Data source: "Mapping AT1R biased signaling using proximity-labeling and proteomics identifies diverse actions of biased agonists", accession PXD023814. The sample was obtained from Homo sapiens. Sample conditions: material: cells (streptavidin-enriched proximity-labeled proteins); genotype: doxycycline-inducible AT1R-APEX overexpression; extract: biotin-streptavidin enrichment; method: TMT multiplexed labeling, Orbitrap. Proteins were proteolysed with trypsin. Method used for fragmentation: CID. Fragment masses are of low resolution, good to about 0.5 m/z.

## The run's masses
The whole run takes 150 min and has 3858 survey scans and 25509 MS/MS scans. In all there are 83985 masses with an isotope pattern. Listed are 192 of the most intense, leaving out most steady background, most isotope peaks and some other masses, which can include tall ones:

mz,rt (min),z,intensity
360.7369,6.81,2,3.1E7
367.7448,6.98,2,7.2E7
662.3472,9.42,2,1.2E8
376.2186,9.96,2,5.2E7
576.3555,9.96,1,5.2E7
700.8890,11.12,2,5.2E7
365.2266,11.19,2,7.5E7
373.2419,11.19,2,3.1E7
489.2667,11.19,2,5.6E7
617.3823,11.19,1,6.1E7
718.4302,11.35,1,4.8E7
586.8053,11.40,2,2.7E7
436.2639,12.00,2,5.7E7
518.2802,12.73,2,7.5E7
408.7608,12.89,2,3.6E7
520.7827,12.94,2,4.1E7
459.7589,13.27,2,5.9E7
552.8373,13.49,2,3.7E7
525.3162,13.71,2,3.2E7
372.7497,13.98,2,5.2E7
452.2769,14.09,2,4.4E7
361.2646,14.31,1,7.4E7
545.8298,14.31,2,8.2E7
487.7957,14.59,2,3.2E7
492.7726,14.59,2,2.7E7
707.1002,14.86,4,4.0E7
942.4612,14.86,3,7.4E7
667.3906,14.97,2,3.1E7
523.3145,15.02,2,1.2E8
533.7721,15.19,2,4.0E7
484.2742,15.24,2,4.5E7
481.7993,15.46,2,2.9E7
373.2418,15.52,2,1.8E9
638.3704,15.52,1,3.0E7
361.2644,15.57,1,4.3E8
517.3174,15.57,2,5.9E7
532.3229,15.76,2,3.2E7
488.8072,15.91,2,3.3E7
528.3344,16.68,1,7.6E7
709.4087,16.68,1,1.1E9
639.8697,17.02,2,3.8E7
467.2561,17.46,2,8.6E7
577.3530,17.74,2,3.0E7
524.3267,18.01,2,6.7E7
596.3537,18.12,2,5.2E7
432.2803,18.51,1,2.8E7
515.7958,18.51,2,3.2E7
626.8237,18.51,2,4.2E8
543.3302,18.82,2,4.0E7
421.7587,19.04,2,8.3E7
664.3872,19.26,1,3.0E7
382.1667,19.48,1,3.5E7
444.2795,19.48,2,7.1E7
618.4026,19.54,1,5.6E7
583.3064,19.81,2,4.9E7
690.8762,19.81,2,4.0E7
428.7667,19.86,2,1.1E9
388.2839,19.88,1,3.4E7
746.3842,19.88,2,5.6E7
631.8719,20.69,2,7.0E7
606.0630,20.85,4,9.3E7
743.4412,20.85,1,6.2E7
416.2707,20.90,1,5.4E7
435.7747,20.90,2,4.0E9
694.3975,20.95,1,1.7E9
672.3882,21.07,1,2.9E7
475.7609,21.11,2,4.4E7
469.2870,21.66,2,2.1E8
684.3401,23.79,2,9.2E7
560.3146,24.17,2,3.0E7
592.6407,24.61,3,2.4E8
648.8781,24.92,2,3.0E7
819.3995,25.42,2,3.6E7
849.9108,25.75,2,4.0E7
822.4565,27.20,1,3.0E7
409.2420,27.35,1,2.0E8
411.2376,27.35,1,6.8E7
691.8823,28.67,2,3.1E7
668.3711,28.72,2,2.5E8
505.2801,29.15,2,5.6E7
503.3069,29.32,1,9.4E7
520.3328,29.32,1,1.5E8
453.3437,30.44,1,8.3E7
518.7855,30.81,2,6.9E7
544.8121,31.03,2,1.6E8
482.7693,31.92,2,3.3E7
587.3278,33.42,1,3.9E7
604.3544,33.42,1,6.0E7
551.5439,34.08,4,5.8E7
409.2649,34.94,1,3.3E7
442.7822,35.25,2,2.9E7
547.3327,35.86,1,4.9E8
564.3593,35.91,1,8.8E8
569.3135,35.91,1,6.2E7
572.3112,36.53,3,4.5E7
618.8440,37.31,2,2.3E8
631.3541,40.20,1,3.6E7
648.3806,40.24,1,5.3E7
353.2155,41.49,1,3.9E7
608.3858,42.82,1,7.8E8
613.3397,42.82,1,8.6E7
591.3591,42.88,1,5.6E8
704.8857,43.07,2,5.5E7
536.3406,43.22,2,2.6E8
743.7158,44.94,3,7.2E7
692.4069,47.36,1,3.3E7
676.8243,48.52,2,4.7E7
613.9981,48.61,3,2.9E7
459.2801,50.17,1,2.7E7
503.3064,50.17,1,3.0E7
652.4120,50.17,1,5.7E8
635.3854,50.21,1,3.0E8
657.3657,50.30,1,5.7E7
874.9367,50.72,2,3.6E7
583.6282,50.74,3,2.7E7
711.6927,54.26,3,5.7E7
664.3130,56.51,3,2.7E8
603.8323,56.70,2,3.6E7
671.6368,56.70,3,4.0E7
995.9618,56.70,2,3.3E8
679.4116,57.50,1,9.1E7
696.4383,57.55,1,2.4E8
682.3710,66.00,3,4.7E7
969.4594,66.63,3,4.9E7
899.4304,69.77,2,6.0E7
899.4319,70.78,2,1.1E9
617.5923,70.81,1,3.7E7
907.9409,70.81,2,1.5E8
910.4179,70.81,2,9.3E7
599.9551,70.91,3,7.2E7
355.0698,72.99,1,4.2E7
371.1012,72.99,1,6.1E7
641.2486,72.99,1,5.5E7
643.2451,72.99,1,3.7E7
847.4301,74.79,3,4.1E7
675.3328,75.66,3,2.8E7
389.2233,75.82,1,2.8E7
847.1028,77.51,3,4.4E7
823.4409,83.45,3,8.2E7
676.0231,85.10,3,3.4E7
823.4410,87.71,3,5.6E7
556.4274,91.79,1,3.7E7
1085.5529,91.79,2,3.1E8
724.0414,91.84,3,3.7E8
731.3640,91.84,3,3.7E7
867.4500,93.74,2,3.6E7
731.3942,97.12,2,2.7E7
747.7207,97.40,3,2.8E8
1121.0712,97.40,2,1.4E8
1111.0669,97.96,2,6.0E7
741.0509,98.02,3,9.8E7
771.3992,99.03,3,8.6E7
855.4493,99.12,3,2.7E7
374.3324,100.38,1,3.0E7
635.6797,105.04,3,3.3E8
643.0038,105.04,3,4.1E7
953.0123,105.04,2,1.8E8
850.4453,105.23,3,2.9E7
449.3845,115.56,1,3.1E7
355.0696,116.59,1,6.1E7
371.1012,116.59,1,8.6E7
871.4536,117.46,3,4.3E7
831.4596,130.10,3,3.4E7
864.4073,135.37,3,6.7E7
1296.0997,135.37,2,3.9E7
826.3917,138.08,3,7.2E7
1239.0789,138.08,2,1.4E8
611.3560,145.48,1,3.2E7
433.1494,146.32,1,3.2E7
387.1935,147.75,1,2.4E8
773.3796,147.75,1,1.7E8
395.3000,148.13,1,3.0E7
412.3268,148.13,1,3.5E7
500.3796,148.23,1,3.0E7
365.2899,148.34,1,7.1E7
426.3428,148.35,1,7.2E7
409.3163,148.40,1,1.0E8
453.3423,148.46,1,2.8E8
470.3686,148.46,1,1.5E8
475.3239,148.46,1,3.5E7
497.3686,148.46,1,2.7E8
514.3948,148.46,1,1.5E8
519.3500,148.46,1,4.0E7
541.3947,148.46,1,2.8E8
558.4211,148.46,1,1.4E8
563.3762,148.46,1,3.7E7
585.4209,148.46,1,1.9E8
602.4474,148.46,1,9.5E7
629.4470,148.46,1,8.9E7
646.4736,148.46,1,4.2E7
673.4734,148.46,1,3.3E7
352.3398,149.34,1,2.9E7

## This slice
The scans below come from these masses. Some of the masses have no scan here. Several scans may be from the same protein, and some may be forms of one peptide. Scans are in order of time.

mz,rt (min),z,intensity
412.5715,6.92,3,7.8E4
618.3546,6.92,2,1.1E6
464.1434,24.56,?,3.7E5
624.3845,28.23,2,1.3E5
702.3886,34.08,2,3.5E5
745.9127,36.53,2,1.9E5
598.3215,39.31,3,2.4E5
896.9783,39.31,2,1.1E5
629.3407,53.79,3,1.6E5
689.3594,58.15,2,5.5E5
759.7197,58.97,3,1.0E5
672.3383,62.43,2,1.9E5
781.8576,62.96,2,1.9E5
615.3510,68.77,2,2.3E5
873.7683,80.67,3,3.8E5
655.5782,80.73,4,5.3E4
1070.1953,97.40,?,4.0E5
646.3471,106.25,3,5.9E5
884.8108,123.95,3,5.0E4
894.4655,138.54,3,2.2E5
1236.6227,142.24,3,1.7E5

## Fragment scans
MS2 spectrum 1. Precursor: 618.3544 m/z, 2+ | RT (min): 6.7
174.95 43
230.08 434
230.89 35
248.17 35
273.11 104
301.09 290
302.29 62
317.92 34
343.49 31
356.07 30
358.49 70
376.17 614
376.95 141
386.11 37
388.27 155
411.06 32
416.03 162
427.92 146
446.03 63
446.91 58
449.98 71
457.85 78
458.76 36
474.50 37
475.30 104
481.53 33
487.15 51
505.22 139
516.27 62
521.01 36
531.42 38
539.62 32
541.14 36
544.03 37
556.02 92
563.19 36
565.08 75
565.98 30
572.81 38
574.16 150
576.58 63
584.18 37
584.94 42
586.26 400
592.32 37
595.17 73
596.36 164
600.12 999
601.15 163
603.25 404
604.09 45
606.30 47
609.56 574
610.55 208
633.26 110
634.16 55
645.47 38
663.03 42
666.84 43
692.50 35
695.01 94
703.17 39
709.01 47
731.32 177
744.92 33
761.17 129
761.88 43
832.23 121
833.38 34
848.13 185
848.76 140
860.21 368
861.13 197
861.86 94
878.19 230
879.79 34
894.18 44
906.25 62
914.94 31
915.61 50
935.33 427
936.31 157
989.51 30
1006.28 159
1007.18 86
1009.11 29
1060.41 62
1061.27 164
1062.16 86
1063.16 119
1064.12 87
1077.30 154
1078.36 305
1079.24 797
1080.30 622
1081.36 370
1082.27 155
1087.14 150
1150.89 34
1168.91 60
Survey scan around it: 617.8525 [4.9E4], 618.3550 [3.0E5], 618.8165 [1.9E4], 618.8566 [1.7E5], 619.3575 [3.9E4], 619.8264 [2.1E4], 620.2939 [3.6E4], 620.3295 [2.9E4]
Match: (tmt)-ASSQQEK(tmt)
Confidence in the match: 99%
Protein: LIM domain and actin-binding protein 1 (LIMA1, Q9UHB6)
Labelled peaks:
273.11 → a(1)
301.09 → b(1)
376.17 → y(1)
388.27 → b(2)
475.30 → b(3)
487.15 → y(2)-H2O
505.22 → y(2)
603.25 → b(4)
604.09 → b(4) M+1
609.56 → precursor-H2O++
633.26 → y(3)
634.16 → y(3) M+1
731.32 → b(5)
860.21 → b(6)
861.13 → b(6) M+1
935.33 → y(6)
936.31 → y(6) M+1

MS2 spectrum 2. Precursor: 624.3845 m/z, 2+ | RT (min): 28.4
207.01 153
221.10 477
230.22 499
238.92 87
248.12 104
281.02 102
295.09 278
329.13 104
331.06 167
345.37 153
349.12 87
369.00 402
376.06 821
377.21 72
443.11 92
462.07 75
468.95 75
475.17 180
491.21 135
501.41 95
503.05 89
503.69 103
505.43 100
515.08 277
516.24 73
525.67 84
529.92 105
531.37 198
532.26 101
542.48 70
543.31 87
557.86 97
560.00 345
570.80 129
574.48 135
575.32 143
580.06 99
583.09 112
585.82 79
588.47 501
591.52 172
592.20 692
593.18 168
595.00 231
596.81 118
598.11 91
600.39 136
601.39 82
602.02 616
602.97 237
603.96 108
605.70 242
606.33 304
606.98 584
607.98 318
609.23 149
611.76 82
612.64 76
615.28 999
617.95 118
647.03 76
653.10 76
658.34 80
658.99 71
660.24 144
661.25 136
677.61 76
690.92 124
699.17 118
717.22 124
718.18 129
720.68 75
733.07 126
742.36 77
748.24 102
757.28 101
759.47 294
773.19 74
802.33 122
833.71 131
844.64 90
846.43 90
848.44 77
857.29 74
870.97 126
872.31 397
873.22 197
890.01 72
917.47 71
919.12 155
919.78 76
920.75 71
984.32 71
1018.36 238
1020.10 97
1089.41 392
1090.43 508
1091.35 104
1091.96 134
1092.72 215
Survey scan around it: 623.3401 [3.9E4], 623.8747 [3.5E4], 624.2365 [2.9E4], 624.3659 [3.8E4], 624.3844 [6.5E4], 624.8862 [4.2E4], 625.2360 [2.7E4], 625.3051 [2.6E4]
Match: (tmt)-TAEEVIK(tmt)
Confidence in the match: 75%
Also possible: something else (25%)
Protein: Very large A-kinase anchor protein (CRYBG3, Q68DQ2), if the peptide is right
Labelled peaks:
531.37 → b(3)
588.47 → y(3)
615.28 → precursor-H2O++
759.47 → b(5)
846.43 → y(5)
917.47 → y(6)

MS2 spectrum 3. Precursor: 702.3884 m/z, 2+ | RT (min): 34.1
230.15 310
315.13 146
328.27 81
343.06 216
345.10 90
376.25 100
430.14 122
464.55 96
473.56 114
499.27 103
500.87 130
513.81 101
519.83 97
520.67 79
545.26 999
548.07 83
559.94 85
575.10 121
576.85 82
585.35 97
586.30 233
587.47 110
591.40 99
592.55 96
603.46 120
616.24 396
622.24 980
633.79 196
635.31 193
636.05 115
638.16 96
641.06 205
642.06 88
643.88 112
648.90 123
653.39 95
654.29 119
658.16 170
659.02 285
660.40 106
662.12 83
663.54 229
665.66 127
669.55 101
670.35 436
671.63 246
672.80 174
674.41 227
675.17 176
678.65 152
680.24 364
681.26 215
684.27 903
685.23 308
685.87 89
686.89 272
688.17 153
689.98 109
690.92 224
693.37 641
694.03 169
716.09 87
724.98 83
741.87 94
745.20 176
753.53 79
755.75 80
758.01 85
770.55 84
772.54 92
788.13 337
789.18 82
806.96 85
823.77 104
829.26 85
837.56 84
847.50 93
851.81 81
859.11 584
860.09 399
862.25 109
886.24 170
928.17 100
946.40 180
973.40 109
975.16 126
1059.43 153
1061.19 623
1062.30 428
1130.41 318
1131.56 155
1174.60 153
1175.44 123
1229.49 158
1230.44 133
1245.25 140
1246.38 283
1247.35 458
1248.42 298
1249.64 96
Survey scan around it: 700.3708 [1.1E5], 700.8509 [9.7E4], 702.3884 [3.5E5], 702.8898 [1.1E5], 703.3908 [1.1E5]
Match: (tmt)-ISAN(deam)ENSLAVR
Confidence in the match: 98%
Protein: LIM domain and actin-binding protein 1 (LIMA1, Q9UHB6)
Labelled peaks:
315.13 → a(1)
343.06 → b(1)
345.10 → y(3)
430.14 → b(2)
500.87 → b(3)
545.26 → y(5)
616.24 → b(4)
659.02 → y(6)
693.37 → precursor-H2O++
745.20 → b(5)
788.13 → y(7)
789.18 → y(7) M+1
859.11 → b(6)
860.09 → b(6) M+1
928.17 → b(7)-H2O
946.40 → b(7)
1059.43 → b(8)
1061.19 → y(10)
1062.30 → y(10) M+1
1130.41 → b(9)
1131.56 → b(9) M+1
1229.49 → b(10)
1230.44 → b(10) M+1

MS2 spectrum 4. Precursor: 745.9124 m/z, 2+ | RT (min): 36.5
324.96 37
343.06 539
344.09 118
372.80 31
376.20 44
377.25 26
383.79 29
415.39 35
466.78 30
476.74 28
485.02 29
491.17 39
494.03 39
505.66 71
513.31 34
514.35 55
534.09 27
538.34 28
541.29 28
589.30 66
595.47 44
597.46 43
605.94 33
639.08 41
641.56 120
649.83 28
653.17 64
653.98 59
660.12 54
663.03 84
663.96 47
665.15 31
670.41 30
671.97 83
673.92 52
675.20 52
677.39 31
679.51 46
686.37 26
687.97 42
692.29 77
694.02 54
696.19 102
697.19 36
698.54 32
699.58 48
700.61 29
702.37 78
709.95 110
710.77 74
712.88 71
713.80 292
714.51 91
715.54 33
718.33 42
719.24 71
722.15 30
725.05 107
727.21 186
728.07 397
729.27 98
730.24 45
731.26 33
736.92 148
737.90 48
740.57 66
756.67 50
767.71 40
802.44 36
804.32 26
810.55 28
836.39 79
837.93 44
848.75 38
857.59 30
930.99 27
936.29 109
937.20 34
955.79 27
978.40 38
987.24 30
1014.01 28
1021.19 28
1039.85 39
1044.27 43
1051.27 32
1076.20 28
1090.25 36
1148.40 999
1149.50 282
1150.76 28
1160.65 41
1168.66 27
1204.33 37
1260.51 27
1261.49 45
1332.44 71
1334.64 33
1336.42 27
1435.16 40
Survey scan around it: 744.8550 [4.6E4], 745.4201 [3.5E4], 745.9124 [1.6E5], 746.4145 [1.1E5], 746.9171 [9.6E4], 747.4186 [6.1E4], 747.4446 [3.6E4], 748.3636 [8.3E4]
Match: (tmt)-GPEQVPVPDPAR
Confidence in the match: 95%
Protein: Solute carrier family 38 member 10 (SLC38A10, Q9HBR0)
Labelled peaks:
343.06 → y(3)
736.92 → precursor-H2O++
936.29 → b(7)
937.20 → b(7) M+1
978.40 → y(9)
1148.40 → b(9)
1149.50 → b(9) M+1

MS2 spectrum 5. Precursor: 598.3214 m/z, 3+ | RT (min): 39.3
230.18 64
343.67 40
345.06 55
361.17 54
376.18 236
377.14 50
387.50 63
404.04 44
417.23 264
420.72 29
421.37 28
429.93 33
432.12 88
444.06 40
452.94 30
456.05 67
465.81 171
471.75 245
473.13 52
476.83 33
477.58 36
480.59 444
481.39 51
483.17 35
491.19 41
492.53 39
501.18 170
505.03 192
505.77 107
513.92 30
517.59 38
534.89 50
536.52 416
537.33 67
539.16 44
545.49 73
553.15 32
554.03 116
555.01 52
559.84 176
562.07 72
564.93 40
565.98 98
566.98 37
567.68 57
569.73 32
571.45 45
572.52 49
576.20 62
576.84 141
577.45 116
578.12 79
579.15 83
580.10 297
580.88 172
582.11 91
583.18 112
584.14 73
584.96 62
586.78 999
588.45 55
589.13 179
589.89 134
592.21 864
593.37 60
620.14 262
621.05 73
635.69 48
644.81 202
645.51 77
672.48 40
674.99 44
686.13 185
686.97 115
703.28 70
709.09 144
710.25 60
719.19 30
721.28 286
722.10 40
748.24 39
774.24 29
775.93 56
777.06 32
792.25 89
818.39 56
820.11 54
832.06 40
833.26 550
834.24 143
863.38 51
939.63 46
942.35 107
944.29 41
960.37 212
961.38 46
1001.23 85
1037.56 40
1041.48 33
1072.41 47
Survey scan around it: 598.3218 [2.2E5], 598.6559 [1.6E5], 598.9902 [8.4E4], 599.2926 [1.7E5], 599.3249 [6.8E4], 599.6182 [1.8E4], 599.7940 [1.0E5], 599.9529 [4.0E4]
Match: (tmt)-DVQNFPAATDEK(tmt)
Confidence in the match: 99%
Protein: Protein diaphanous homolog 1 (DIAPH1, O60610)
Labelled peaks:
345.06 → b(1)
376.18 → y(1)
377.14 → y(1) M+1
417.23 → b(5)++
432.12 → y(6)++
444.06 → b(2)
465.81 → b(6)++
471.75 → y(7)-H2O++
480.59 → y(7)++
501.18 → b(7)++
505.03 → y(2)
536.52 → b(8)++
554.03 → y(8)++ or b(3)-H2O
592.21 → precursor-H2O+++
620.14 → y(3)
621.05 → y(3) M+1
644.81 → b(10)++
686.13 → b(4)
709.09 → b(11)++
721.28 → y(4)
722.10 → y(4) M+1
792.25 → y(5)
833.26 → b(5)
834.24 → b(5) M+1
863.38 → y(6)
960.37 → y(7)
961.38 → y(7) M+1
1001.23 → b(7)
1072.41 → b(8)

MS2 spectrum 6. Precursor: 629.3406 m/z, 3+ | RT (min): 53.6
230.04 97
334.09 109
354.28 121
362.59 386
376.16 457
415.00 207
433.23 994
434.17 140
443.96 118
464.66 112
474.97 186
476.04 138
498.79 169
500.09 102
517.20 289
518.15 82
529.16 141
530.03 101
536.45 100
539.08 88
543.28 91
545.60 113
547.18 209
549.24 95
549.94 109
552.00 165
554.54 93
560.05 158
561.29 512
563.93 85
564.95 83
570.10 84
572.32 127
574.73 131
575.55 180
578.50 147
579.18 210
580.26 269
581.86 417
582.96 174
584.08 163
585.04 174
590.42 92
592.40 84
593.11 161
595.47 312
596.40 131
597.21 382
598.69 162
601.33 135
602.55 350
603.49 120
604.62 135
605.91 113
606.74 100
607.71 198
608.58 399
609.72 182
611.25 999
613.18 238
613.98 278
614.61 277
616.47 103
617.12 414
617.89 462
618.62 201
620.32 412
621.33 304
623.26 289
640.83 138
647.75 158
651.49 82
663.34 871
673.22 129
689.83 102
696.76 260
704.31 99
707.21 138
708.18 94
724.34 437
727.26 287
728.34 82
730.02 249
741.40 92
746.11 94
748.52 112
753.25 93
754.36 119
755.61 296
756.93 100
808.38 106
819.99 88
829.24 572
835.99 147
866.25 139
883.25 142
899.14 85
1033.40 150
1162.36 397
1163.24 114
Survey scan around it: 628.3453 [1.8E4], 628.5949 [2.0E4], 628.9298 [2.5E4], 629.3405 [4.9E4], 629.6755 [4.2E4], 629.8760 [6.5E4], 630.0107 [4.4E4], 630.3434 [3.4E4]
Match: (tmt)-VDQSAVGFEYQGK(tmt)
Confidence in the match: 99%
Protein: Src substrate cortactin (CTTN, Q14247)
Labelled peaks:
362.59 → y(4)++
376.16 → y(1)
433.23 → y(2)
434.17 → y(2) M+1
443.96 → b(7)++
517.20 → b(8)++
529.16 → y(7)++
543.28 → y(3)-H2O
561.29 → y(3)
572.32 → b(3)
581.86 → b(9)++
663.34 → b(10)++
724.34 → y(4)
727.26 → b(11)++
829.24 → b(6)
1033.40 → b(8)

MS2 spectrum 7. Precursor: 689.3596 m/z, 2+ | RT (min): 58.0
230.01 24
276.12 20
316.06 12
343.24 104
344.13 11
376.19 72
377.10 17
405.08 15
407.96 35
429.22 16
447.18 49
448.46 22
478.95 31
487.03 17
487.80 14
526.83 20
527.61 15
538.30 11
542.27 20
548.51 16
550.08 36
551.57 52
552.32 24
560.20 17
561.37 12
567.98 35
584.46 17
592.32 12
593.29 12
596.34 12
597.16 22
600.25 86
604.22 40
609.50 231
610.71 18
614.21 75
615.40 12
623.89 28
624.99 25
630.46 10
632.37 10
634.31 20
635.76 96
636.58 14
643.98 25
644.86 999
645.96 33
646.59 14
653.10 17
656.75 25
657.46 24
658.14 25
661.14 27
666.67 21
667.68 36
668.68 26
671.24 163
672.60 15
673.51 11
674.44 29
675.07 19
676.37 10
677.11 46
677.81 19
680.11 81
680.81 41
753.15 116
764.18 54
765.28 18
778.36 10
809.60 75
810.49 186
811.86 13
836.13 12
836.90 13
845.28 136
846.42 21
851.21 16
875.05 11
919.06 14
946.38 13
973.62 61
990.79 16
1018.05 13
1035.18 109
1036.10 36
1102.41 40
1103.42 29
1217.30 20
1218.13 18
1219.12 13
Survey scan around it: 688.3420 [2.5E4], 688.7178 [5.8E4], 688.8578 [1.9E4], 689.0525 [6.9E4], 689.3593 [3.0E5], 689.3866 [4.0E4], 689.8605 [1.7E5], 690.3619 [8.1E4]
Match: (tmt)-LPSSPVYEDAA
Confidence in the match: 99%
Protein: Src substrate cortactin (CTTN, Q14247)
Labelled peaks:
276.12 → y(3)
343.24 → b(1)
550.08 → y(5)-H2O
614.21 → b(4)
615.40 → b(4) M+1
680.11 → precursor-H2O++
764.18 → y(7)
765.28 → y(7) M+1
810.49 → b(6)
973.62 → b(7)
1035.18 → y(10)
1036.10 → y(10) M+1
1102.41 → b(8)
1103.42 → b(8) M+1

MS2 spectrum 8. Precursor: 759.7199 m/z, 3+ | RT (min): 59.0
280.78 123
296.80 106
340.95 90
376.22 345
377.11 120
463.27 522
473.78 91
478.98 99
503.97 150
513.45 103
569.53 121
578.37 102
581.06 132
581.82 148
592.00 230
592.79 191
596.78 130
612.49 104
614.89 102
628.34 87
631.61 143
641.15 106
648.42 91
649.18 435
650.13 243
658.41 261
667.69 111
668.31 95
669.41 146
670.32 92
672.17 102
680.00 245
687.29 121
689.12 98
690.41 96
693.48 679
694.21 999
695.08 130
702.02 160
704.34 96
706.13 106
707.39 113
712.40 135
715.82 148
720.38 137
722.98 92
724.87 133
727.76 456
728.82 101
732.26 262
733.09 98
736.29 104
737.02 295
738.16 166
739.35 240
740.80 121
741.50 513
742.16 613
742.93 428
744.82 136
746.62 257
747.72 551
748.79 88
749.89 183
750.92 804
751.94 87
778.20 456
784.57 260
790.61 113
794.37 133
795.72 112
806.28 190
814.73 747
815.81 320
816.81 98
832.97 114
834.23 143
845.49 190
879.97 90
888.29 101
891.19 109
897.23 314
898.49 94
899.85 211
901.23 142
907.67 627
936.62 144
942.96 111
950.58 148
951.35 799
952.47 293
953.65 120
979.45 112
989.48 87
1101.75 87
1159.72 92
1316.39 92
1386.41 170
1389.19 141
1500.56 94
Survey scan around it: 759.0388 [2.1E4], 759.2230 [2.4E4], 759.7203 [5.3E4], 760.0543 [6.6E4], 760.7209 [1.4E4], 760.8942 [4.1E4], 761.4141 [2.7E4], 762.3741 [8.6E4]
Match: (tmt)-PNNNDIDM(ox)NLLEGESK(tmt)
Confidence in the match: 99%
Protein: Plastin-1 (PLS1, Q14651)
Labelled peaks:
296.80 → y(3)++
376.22 → y(1)
377.11 → y(1) M+1
463.27 → y(2)
649.18 → y(4)
650.13 → y(4) M+1
669.41 → b(4)
694.21 → b(10)++
741.50 → b(11)-H2O++
747.72 → y(11)++
778.20 → y(5)
814.73 → b(12)++
891.19 → y(6)
897.23 → b(6)
907.67 → b(14)++
951.35 → b(15)++
1386.41 → b(10)

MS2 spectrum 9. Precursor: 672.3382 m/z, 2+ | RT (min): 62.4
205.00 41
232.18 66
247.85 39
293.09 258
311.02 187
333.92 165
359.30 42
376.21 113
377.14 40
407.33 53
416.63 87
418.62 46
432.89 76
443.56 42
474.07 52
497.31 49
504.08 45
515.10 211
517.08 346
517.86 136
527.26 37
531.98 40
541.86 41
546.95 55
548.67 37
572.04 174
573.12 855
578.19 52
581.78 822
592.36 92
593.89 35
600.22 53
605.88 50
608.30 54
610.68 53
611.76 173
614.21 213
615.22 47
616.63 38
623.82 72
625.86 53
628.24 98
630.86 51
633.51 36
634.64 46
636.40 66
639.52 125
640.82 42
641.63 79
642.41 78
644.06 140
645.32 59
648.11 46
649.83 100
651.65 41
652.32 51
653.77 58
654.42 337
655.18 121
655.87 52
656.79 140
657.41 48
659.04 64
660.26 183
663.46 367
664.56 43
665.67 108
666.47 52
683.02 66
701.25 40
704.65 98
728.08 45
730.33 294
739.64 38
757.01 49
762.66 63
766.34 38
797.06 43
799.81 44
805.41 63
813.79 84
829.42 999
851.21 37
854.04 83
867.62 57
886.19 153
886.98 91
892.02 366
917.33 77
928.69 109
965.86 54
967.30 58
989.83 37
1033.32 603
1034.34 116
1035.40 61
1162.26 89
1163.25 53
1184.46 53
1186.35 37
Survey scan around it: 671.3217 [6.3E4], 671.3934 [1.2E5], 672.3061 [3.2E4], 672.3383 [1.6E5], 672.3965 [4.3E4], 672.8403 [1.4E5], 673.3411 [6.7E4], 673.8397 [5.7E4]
Match: (tmt)-VDQSAVGFEY
Confidence in the match: 99%
Protein: Src substrate cortactin (CTTN, Q14247)
Labelled peaks:
293.09 → y(2)-H2O
311.02 → y(2)
515.10 → y(4)
614.21 → y(5)
615.22 → y(5) M+1
663.46 → precursor-H2O++
730.33 → b(5)
829.42 → b(6)
1033.32 → b(8)
1034.34 → b(8) M+1

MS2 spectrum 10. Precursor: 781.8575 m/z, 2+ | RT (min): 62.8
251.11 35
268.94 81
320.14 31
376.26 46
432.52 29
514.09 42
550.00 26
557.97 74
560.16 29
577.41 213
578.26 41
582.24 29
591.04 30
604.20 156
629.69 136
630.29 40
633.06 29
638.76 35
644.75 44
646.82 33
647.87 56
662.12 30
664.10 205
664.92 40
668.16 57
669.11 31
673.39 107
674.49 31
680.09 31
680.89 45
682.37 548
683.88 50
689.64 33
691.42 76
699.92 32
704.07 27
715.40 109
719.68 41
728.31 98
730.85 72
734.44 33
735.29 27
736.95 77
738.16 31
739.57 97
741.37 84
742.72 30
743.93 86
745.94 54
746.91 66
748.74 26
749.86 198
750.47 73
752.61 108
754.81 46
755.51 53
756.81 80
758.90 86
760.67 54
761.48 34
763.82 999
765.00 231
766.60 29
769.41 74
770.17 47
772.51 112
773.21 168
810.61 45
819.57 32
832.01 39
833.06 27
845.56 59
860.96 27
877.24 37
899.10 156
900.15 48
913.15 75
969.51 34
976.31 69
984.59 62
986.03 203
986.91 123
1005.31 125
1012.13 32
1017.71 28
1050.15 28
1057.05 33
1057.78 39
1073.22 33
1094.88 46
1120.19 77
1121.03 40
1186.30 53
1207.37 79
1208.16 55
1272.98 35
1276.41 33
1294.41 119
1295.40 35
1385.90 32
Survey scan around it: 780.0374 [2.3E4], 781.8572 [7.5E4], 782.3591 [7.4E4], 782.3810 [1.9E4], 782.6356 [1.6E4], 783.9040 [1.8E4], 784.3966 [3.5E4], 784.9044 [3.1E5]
Match: (tmt)-FSISPDEDSSSY
Confidence in the match: 99%
Protein: Sodium-coupled neutral amino acid symporter 2 (SLC38A2, Q96QD8)
Labelled peaks:
268.94 → y(2)
557.97 → y(5)
577.41 → b(3)
578.26 → b(3) M+1
664.10 → b(4)
664.92 → b(4) M+1
772.51 → precursor-H2O++
899.10 → y(8)
900.15 → y(8) M+1
986.03 → y(9)
986.91 → y(9) M+1
1005.31 → b(7)
1186.30 → y(11)
1207.37 → b(9)
1276.41 → b(10)-H2O
1294.41 → b(10)
1295.40 → b(10) M+1

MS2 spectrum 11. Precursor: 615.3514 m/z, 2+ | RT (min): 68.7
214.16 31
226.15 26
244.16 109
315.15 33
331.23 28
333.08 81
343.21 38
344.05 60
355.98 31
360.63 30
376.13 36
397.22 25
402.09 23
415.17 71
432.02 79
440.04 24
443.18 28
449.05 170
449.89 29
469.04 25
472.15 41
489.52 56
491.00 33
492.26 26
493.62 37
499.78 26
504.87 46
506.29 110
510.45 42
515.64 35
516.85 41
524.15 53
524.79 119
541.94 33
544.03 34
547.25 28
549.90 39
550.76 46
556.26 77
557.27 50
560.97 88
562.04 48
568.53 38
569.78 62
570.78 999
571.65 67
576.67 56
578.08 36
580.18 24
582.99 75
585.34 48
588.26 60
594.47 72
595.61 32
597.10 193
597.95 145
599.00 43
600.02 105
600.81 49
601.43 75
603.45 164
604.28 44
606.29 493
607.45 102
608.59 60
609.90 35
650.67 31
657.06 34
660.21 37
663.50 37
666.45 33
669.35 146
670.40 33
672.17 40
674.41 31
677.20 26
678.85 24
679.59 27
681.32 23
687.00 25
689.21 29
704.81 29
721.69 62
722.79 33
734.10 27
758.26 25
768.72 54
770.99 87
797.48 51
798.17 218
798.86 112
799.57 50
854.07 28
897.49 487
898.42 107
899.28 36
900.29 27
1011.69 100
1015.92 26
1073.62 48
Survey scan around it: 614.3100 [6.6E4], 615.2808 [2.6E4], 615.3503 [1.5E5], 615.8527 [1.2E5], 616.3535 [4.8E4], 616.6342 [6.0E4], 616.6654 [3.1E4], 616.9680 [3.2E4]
Match: (tmt)-NVILEVNEA
Confidence in the match: 99%
Protein: Protein diaphanous homolog 1 (DIAPH1, O60610)
Labelled peaks:
333.08 → y(3)
344.05 → b(1)
443.18 → b(2)
556.26 → b(3)
560.97 → y(5)
606.29 → precursor-H2O++
669.35 → b(4)
670.40 → b(4) M+1
798.17 → b(5)
897.49 → b(6)
898.42 → b(6) M+1
1011.69 → b(7)

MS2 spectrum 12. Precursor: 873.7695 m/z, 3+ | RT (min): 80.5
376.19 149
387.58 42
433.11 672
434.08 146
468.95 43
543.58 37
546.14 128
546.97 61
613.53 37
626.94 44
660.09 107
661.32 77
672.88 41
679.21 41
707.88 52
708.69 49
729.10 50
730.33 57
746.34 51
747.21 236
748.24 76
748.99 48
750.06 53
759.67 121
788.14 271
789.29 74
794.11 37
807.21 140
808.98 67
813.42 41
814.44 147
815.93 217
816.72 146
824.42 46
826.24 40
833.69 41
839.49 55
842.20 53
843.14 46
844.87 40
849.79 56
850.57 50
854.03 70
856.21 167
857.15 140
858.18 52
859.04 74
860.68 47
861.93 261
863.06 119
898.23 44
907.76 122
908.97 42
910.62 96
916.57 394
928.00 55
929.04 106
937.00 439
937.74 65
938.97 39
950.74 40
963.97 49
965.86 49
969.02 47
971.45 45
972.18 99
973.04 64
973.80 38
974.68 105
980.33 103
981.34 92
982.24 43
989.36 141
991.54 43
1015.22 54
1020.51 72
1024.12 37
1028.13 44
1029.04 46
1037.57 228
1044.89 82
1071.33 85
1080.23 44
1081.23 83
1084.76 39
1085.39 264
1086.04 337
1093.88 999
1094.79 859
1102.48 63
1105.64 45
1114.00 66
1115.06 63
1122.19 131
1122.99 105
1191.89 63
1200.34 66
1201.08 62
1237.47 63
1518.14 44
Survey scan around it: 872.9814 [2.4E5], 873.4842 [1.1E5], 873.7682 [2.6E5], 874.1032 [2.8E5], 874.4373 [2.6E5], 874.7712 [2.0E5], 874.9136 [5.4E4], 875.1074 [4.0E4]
Match: SHYADVDPENQNFLLESNLGK(tmt)
Confidence in the match: 99%
Protein: Sodium-coupled neutral amino acid symporter 2 (SLC38A2, Q96QD8)
Labelled peaks:
376.19 → y(1)
433.11 → y(2)
434.08 → y(2) M+1
546.14 → y(3)
546.97 → y(3) M+1
660.09 → y(4)
746.34 → y(11)++
747.21 → y(5)
748.24 → y(5) M+1
759.67 → b(13)++
788.14 → b(7)
789.29 → b(7) M+1
807.21 → b(14)-NH3++ or b(14)-H2O++
815.93 → b(14)++
916.57 → y(14)++
937.00 → b(16)++
980.33 → b(17)++
989.36 → y(7)
1037.57 → b(18)++
1081.23 → y(17)++
1093.88 → b(19)++
1102.48 → y(8)
1122.19 → b(20)++

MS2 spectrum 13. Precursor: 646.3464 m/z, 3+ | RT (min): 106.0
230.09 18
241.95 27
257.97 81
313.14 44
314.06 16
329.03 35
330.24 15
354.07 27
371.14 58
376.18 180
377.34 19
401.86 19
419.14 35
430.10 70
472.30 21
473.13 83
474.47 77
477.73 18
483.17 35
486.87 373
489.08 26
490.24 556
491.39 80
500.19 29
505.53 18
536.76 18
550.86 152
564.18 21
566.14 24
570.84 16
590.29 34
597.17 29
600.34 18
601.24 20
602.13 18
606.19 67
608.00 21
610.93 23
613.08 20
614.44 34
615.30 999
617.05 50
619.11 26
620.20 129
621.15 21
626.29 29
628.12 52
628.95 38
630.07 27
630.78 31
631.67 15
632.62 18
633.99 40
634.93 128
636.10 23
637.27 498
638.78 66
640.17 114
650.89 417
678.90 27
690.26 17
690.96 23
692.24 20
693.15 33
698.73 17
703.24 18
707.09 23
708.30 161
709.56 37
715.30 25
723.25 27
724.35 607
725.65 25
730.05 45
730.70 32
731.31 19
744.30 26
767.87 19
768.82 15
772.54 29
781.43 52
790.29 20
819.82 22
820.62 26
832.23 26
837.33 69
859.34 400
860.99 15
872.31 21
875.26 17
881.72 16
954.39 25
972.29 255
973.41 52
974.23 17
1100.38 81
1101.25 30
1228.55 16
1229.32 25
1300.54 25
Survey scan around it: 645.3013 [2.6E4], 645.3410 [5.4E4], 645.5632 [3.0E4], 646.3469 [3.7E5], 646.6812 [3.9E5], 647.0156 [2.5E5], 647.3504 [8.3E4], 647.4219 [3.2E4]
Match: (tmt)-EELEELQEAFNK(tmt)
Confidence in the match: 99%
Protein: Plastin-1 (PLS1, Q14651)
Labelled peaks:
376.18 → y(1)
377.34 → y(1) M+1
419.14 → y(5)++
473.13 → y(2)-NH3
483.17 → y(6)++
486.87 → b(6)++
490.24 → y(2)
491.39 → y(2) M+1
550.86 → b(7)++
601.24 → b(3)
615.30 → b(8)++
620.20 → y(3)-NH3
621.15 → y(3)-NH3 M+1
637.27 → y(3)
640.17 → precursor-H2O+++
650.89 → b(9)++
708.30 → y(4)
724.35 → b(10)++
837.33 → y(5)
859.34 → b(5)
954.39 → b(6)-H2O
972.29 → b(6)
973.41 → b(6) M+1
1100.38 → b(7)
1101.25 → b(7) M+1
1300.54 → b(9)

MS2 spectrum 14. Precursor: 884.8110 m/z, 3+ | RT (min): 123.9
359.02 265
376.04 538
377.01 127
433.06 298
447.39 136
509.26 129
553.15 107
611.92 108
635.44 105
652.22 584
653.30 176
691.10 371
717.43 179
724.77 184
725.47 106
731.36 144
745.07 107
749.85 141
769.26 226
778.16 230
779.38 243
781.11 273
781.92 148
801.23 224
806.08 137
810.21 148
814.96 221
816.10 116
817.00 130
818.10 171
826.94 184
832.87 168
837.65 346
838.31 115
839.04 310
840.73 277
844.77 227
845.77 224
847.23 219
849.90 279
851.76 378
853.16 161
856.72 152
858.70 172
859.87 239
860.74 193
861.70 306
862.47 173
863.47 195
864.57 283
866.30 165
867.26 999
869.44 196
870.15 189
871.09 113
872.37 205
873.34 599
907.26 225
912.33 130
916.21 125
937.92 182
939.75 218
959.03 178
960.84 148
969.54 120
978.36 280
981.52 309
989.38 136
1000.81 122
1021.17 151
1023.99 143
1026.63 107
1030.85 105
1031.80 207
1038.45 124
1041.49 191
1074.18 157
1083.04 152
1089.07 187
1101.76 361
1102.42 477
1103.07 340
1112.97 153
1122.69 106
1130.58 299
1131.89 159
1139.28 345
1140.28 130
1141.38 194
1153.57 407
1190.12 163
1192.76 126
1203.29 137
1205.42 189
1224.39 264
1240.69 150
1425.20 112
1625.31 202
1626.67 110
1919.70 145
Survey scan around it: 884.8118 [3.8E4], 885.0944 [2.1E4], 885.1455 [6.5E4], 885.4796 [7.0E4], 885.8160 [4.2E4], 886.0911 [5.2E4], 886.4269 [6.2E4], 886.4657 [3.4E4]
Match: (tmt)-EPPVPPATADPFLLAESDEAK(tmt)
Confidence in the match: 99%
Protein: Leucine zipper putative tumor suppressor 2 (LZTS2, Q9BRK4)
Labelled peaks:
359.02 → b(1)
376.04 → y(1)
377.01 → y(1) M+1
553.15 → b(3)
652.22 → b(4)
653.30 → b(4) M+1
691.10 → y(4)
724.77 → y(11)++ or b(12)++
778.16 → y(5)
818.10 → y(13)++
837.65 → b(14)++
864.57 → b(15)-H2O++
873.34 → b(15)++
907.26 → y(6)
937.92 → b(16)++
978.36 → y(7)
981.52 → b(17)++
1000.81 → y(17)++
1103.07 → b(19)++
1139.28 → b(20)++

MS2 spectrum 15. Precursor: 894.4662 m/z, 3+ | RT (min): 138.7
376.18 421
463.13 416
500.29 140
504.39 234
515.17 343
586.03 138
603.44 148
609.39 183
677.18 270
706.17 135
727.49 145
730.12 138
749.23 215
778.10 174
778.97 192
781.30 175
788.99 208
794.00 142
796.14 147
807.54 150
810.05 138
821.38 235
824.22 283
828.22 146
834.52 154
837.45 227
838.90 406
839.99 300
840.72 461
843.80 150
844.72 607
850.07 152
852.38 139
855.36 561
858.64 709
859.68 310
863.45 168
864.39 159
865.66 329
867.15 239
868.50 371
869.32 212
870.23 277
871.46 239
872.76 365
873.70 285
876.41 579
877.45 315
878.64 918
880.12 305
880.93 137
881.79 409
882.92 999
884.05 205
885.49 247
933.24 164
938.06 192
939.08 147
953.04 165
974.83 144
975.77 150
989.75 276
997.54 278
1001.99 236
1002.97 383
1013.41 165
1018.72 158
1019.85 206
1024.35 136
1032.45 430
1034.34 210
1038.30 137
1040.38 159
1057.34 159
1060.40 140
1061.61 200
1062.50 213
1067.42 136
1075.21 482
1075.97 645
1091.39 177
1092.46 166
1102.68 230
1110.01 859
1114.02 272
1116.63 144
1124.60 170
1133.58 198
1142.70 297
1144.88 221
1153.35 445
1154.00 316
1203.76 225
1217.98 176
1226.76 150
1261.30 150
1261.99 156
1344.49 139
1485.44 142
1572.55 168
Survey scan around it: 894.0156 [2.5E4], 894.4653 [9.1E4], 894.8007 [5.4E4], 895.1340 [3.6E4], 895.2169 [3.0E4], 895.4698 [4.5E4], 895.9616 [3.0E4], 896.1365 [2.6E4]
Match: (tmt)-VDSPVIFDLEDLDSETDVSK(tmt)
Confidence in the match: 99%
Protein: C-myc promoter-binding protein (DENND4A, Q7Z401)
Labelled peaks:
376.18 → y(1)
463.13 → y(2)
727.49 → b(5)
840.72 → b(6)
844.72 → b(13)++
1002.97 → b(16)++
1075.97 → y(17)++
1102.68 → b(8)
1110.01 → b(18)++
1154.00 → b(19)++

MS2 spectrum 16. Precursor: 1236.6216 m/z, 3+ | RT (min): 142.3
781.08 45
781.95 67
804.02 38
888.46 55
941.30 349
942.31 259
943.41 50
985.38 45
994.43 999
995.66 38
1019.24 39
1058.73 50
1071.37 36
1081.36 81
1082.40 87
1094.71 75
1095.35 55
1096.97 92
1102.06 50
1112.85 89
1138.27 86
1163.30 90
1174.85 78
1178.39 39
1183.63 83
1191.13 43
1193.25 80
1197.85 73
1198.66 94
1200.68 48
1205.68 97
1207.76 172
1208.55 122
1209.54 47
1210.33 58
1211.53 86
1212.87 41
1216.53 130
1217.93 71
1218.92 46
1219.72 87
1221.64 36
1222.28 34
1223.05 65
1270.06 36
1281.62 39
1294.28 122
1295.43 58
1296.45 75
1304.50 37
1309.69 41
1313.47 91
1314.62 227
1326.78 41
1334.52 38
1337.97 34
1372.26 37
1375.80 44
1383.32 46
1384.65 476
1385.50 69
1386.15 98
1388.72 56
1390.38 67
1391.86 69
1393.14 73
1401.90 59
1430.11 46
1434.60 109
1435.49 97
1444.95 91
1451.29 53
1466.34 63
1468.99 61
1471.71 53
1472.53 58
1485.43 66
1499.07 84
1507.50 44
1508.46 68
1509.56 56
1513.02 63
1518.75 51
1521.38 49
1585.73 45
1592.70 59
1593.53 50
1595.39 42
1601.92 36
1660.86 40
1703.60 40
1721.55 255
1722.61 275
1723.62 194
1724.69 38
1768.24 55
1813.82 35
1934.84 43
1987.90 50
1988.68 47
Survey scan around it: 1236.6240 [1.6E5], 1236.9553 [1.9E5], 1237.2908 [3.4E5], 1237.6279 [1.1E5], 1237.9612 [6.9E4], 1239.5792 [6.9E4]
Match: (tmt)-LGPDDTLPGPELSAEPDGPLNVNVFTSAEELER
Confidence in the match: 90%
Protein: Protein eva-1 homolog B (EVA1B, Q9NVM1)
Labelled peaks:
941.30 → b(7)
942.31 → b(7) M+1
994.43 → y(18)++
1081.36 → y(9)
1095.35 → b(9)
1163.30 → y(10)-NH3
1198.66 → b(22)-H2O++
1207.76 → b(22)++
1294.28 → y(11)
1295.43 → y(11) M+1
1314.62 → b(24)++
1384.65 → y(26)++
1434.60 → b(12)
1435.49 → b(12) M+1
1507.50 → y(13)
1592.70 → b(14)
1593.53 → b(14) M+1
1721.55 → b(15)
1722.61 → b(15) M+1

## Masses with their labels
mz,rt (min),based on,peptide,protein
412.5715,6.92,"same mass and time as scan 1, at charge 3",(tmt)-ASSQQEK(tmt),LIMA1
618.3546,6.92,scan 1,(tmt)-ASSQQEK(tmt),LIMA1
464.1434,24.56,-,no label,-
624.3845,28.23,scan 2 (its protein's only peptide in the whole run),(tmt)-TAEEVIK(tmt) (uncertain),"CRYBG3, if the peptide is right (rests on one peptide)"
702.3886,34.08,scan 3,(tmt)-ISAN(deam)ENSLAVR,LIMA1
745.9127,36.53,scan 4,(tmt)-GPEQVPVPDPAR,SLC38A10
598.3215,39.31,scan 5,(tmt)-DVQNFPAATDEK(tmt),DIAPH1
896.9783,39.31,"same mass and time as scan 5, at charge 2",(tmt)-DVQNFPAATDEK(tmt),DIAPH1
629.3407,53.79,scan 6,(tmt)-VDQSAVGFEYQGK(tmt),CTTN
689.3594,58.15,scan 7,(tmt)-LPSSPVYEDAA,CTTN
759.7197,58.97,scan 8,(tmt)-PNNNDIDM(ox)NLLEGESK(tmt),PLS1
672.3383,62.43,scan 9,(tmt)-VDQSAVGFEY,CTTN
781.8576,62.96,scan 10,(tmt)-FSISPDEDSSSY,SLC38A2
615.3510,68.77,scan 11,(tmt)-NVILEVNEA,DIAPH1
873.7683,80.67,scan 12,SHYADVDPENQNFLLESNLGK(tmt),SLC38A2
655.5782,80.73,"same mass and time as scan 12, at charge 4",SHYADVDPENQNFLLESNLGK(tmt),SLC38A2
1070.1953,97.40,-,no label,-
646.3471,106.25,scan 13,(tmt)-EELEELQEAFNK(tmt),PLS1
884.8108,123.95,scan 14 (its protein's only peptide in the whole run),(tmt)-EPPVPPATADPFLLAESDEAK(tmt),LZTS2 (rests on one peptide)
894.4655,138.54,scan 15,(tmt)-VDSPVIFDLEDLDSETDVSK(tmt),DENND4A
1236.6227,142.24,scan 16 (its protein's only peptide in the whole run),(tmt)-LGPDDTLPGPELSAEPDGPLNVNVFTSAEELER,EVA1B (rests on one peptide)

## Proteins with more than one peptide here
- Scans 1 and 3: 2 peptides of LIM domain and actin-binding protein 1 (LIMA1, Q9UHB6). These scans cover residues 325-335 and 512-518 of its 759 residues.
- Scans 5 and 11: 2 peptides of Protein diaphanous homolog 1 (DIAPH1, O60610). These scans cover residues 876-884 and 1072-1083 of its 1272 residues.
- Scans 6, 7 and 9: 3 peptides of Src substrate cortactin (CTTN, Q14247). These scans cover residues 132-144 and 415-425 of its 550 residues.
- Scans 8 and 13: 2 peptides of Plastin-1 (PLS1, Q14651). These scans cover residues 11-22 and 381-396 of its 629 residues.
- Scans 10 and 12: 2 peptides of Sodium-coupled neutral amino acid symporter 2 (SLC38A2, Q96QD8). These scans cover residues 9-20 and 39-59 of its 506 residues.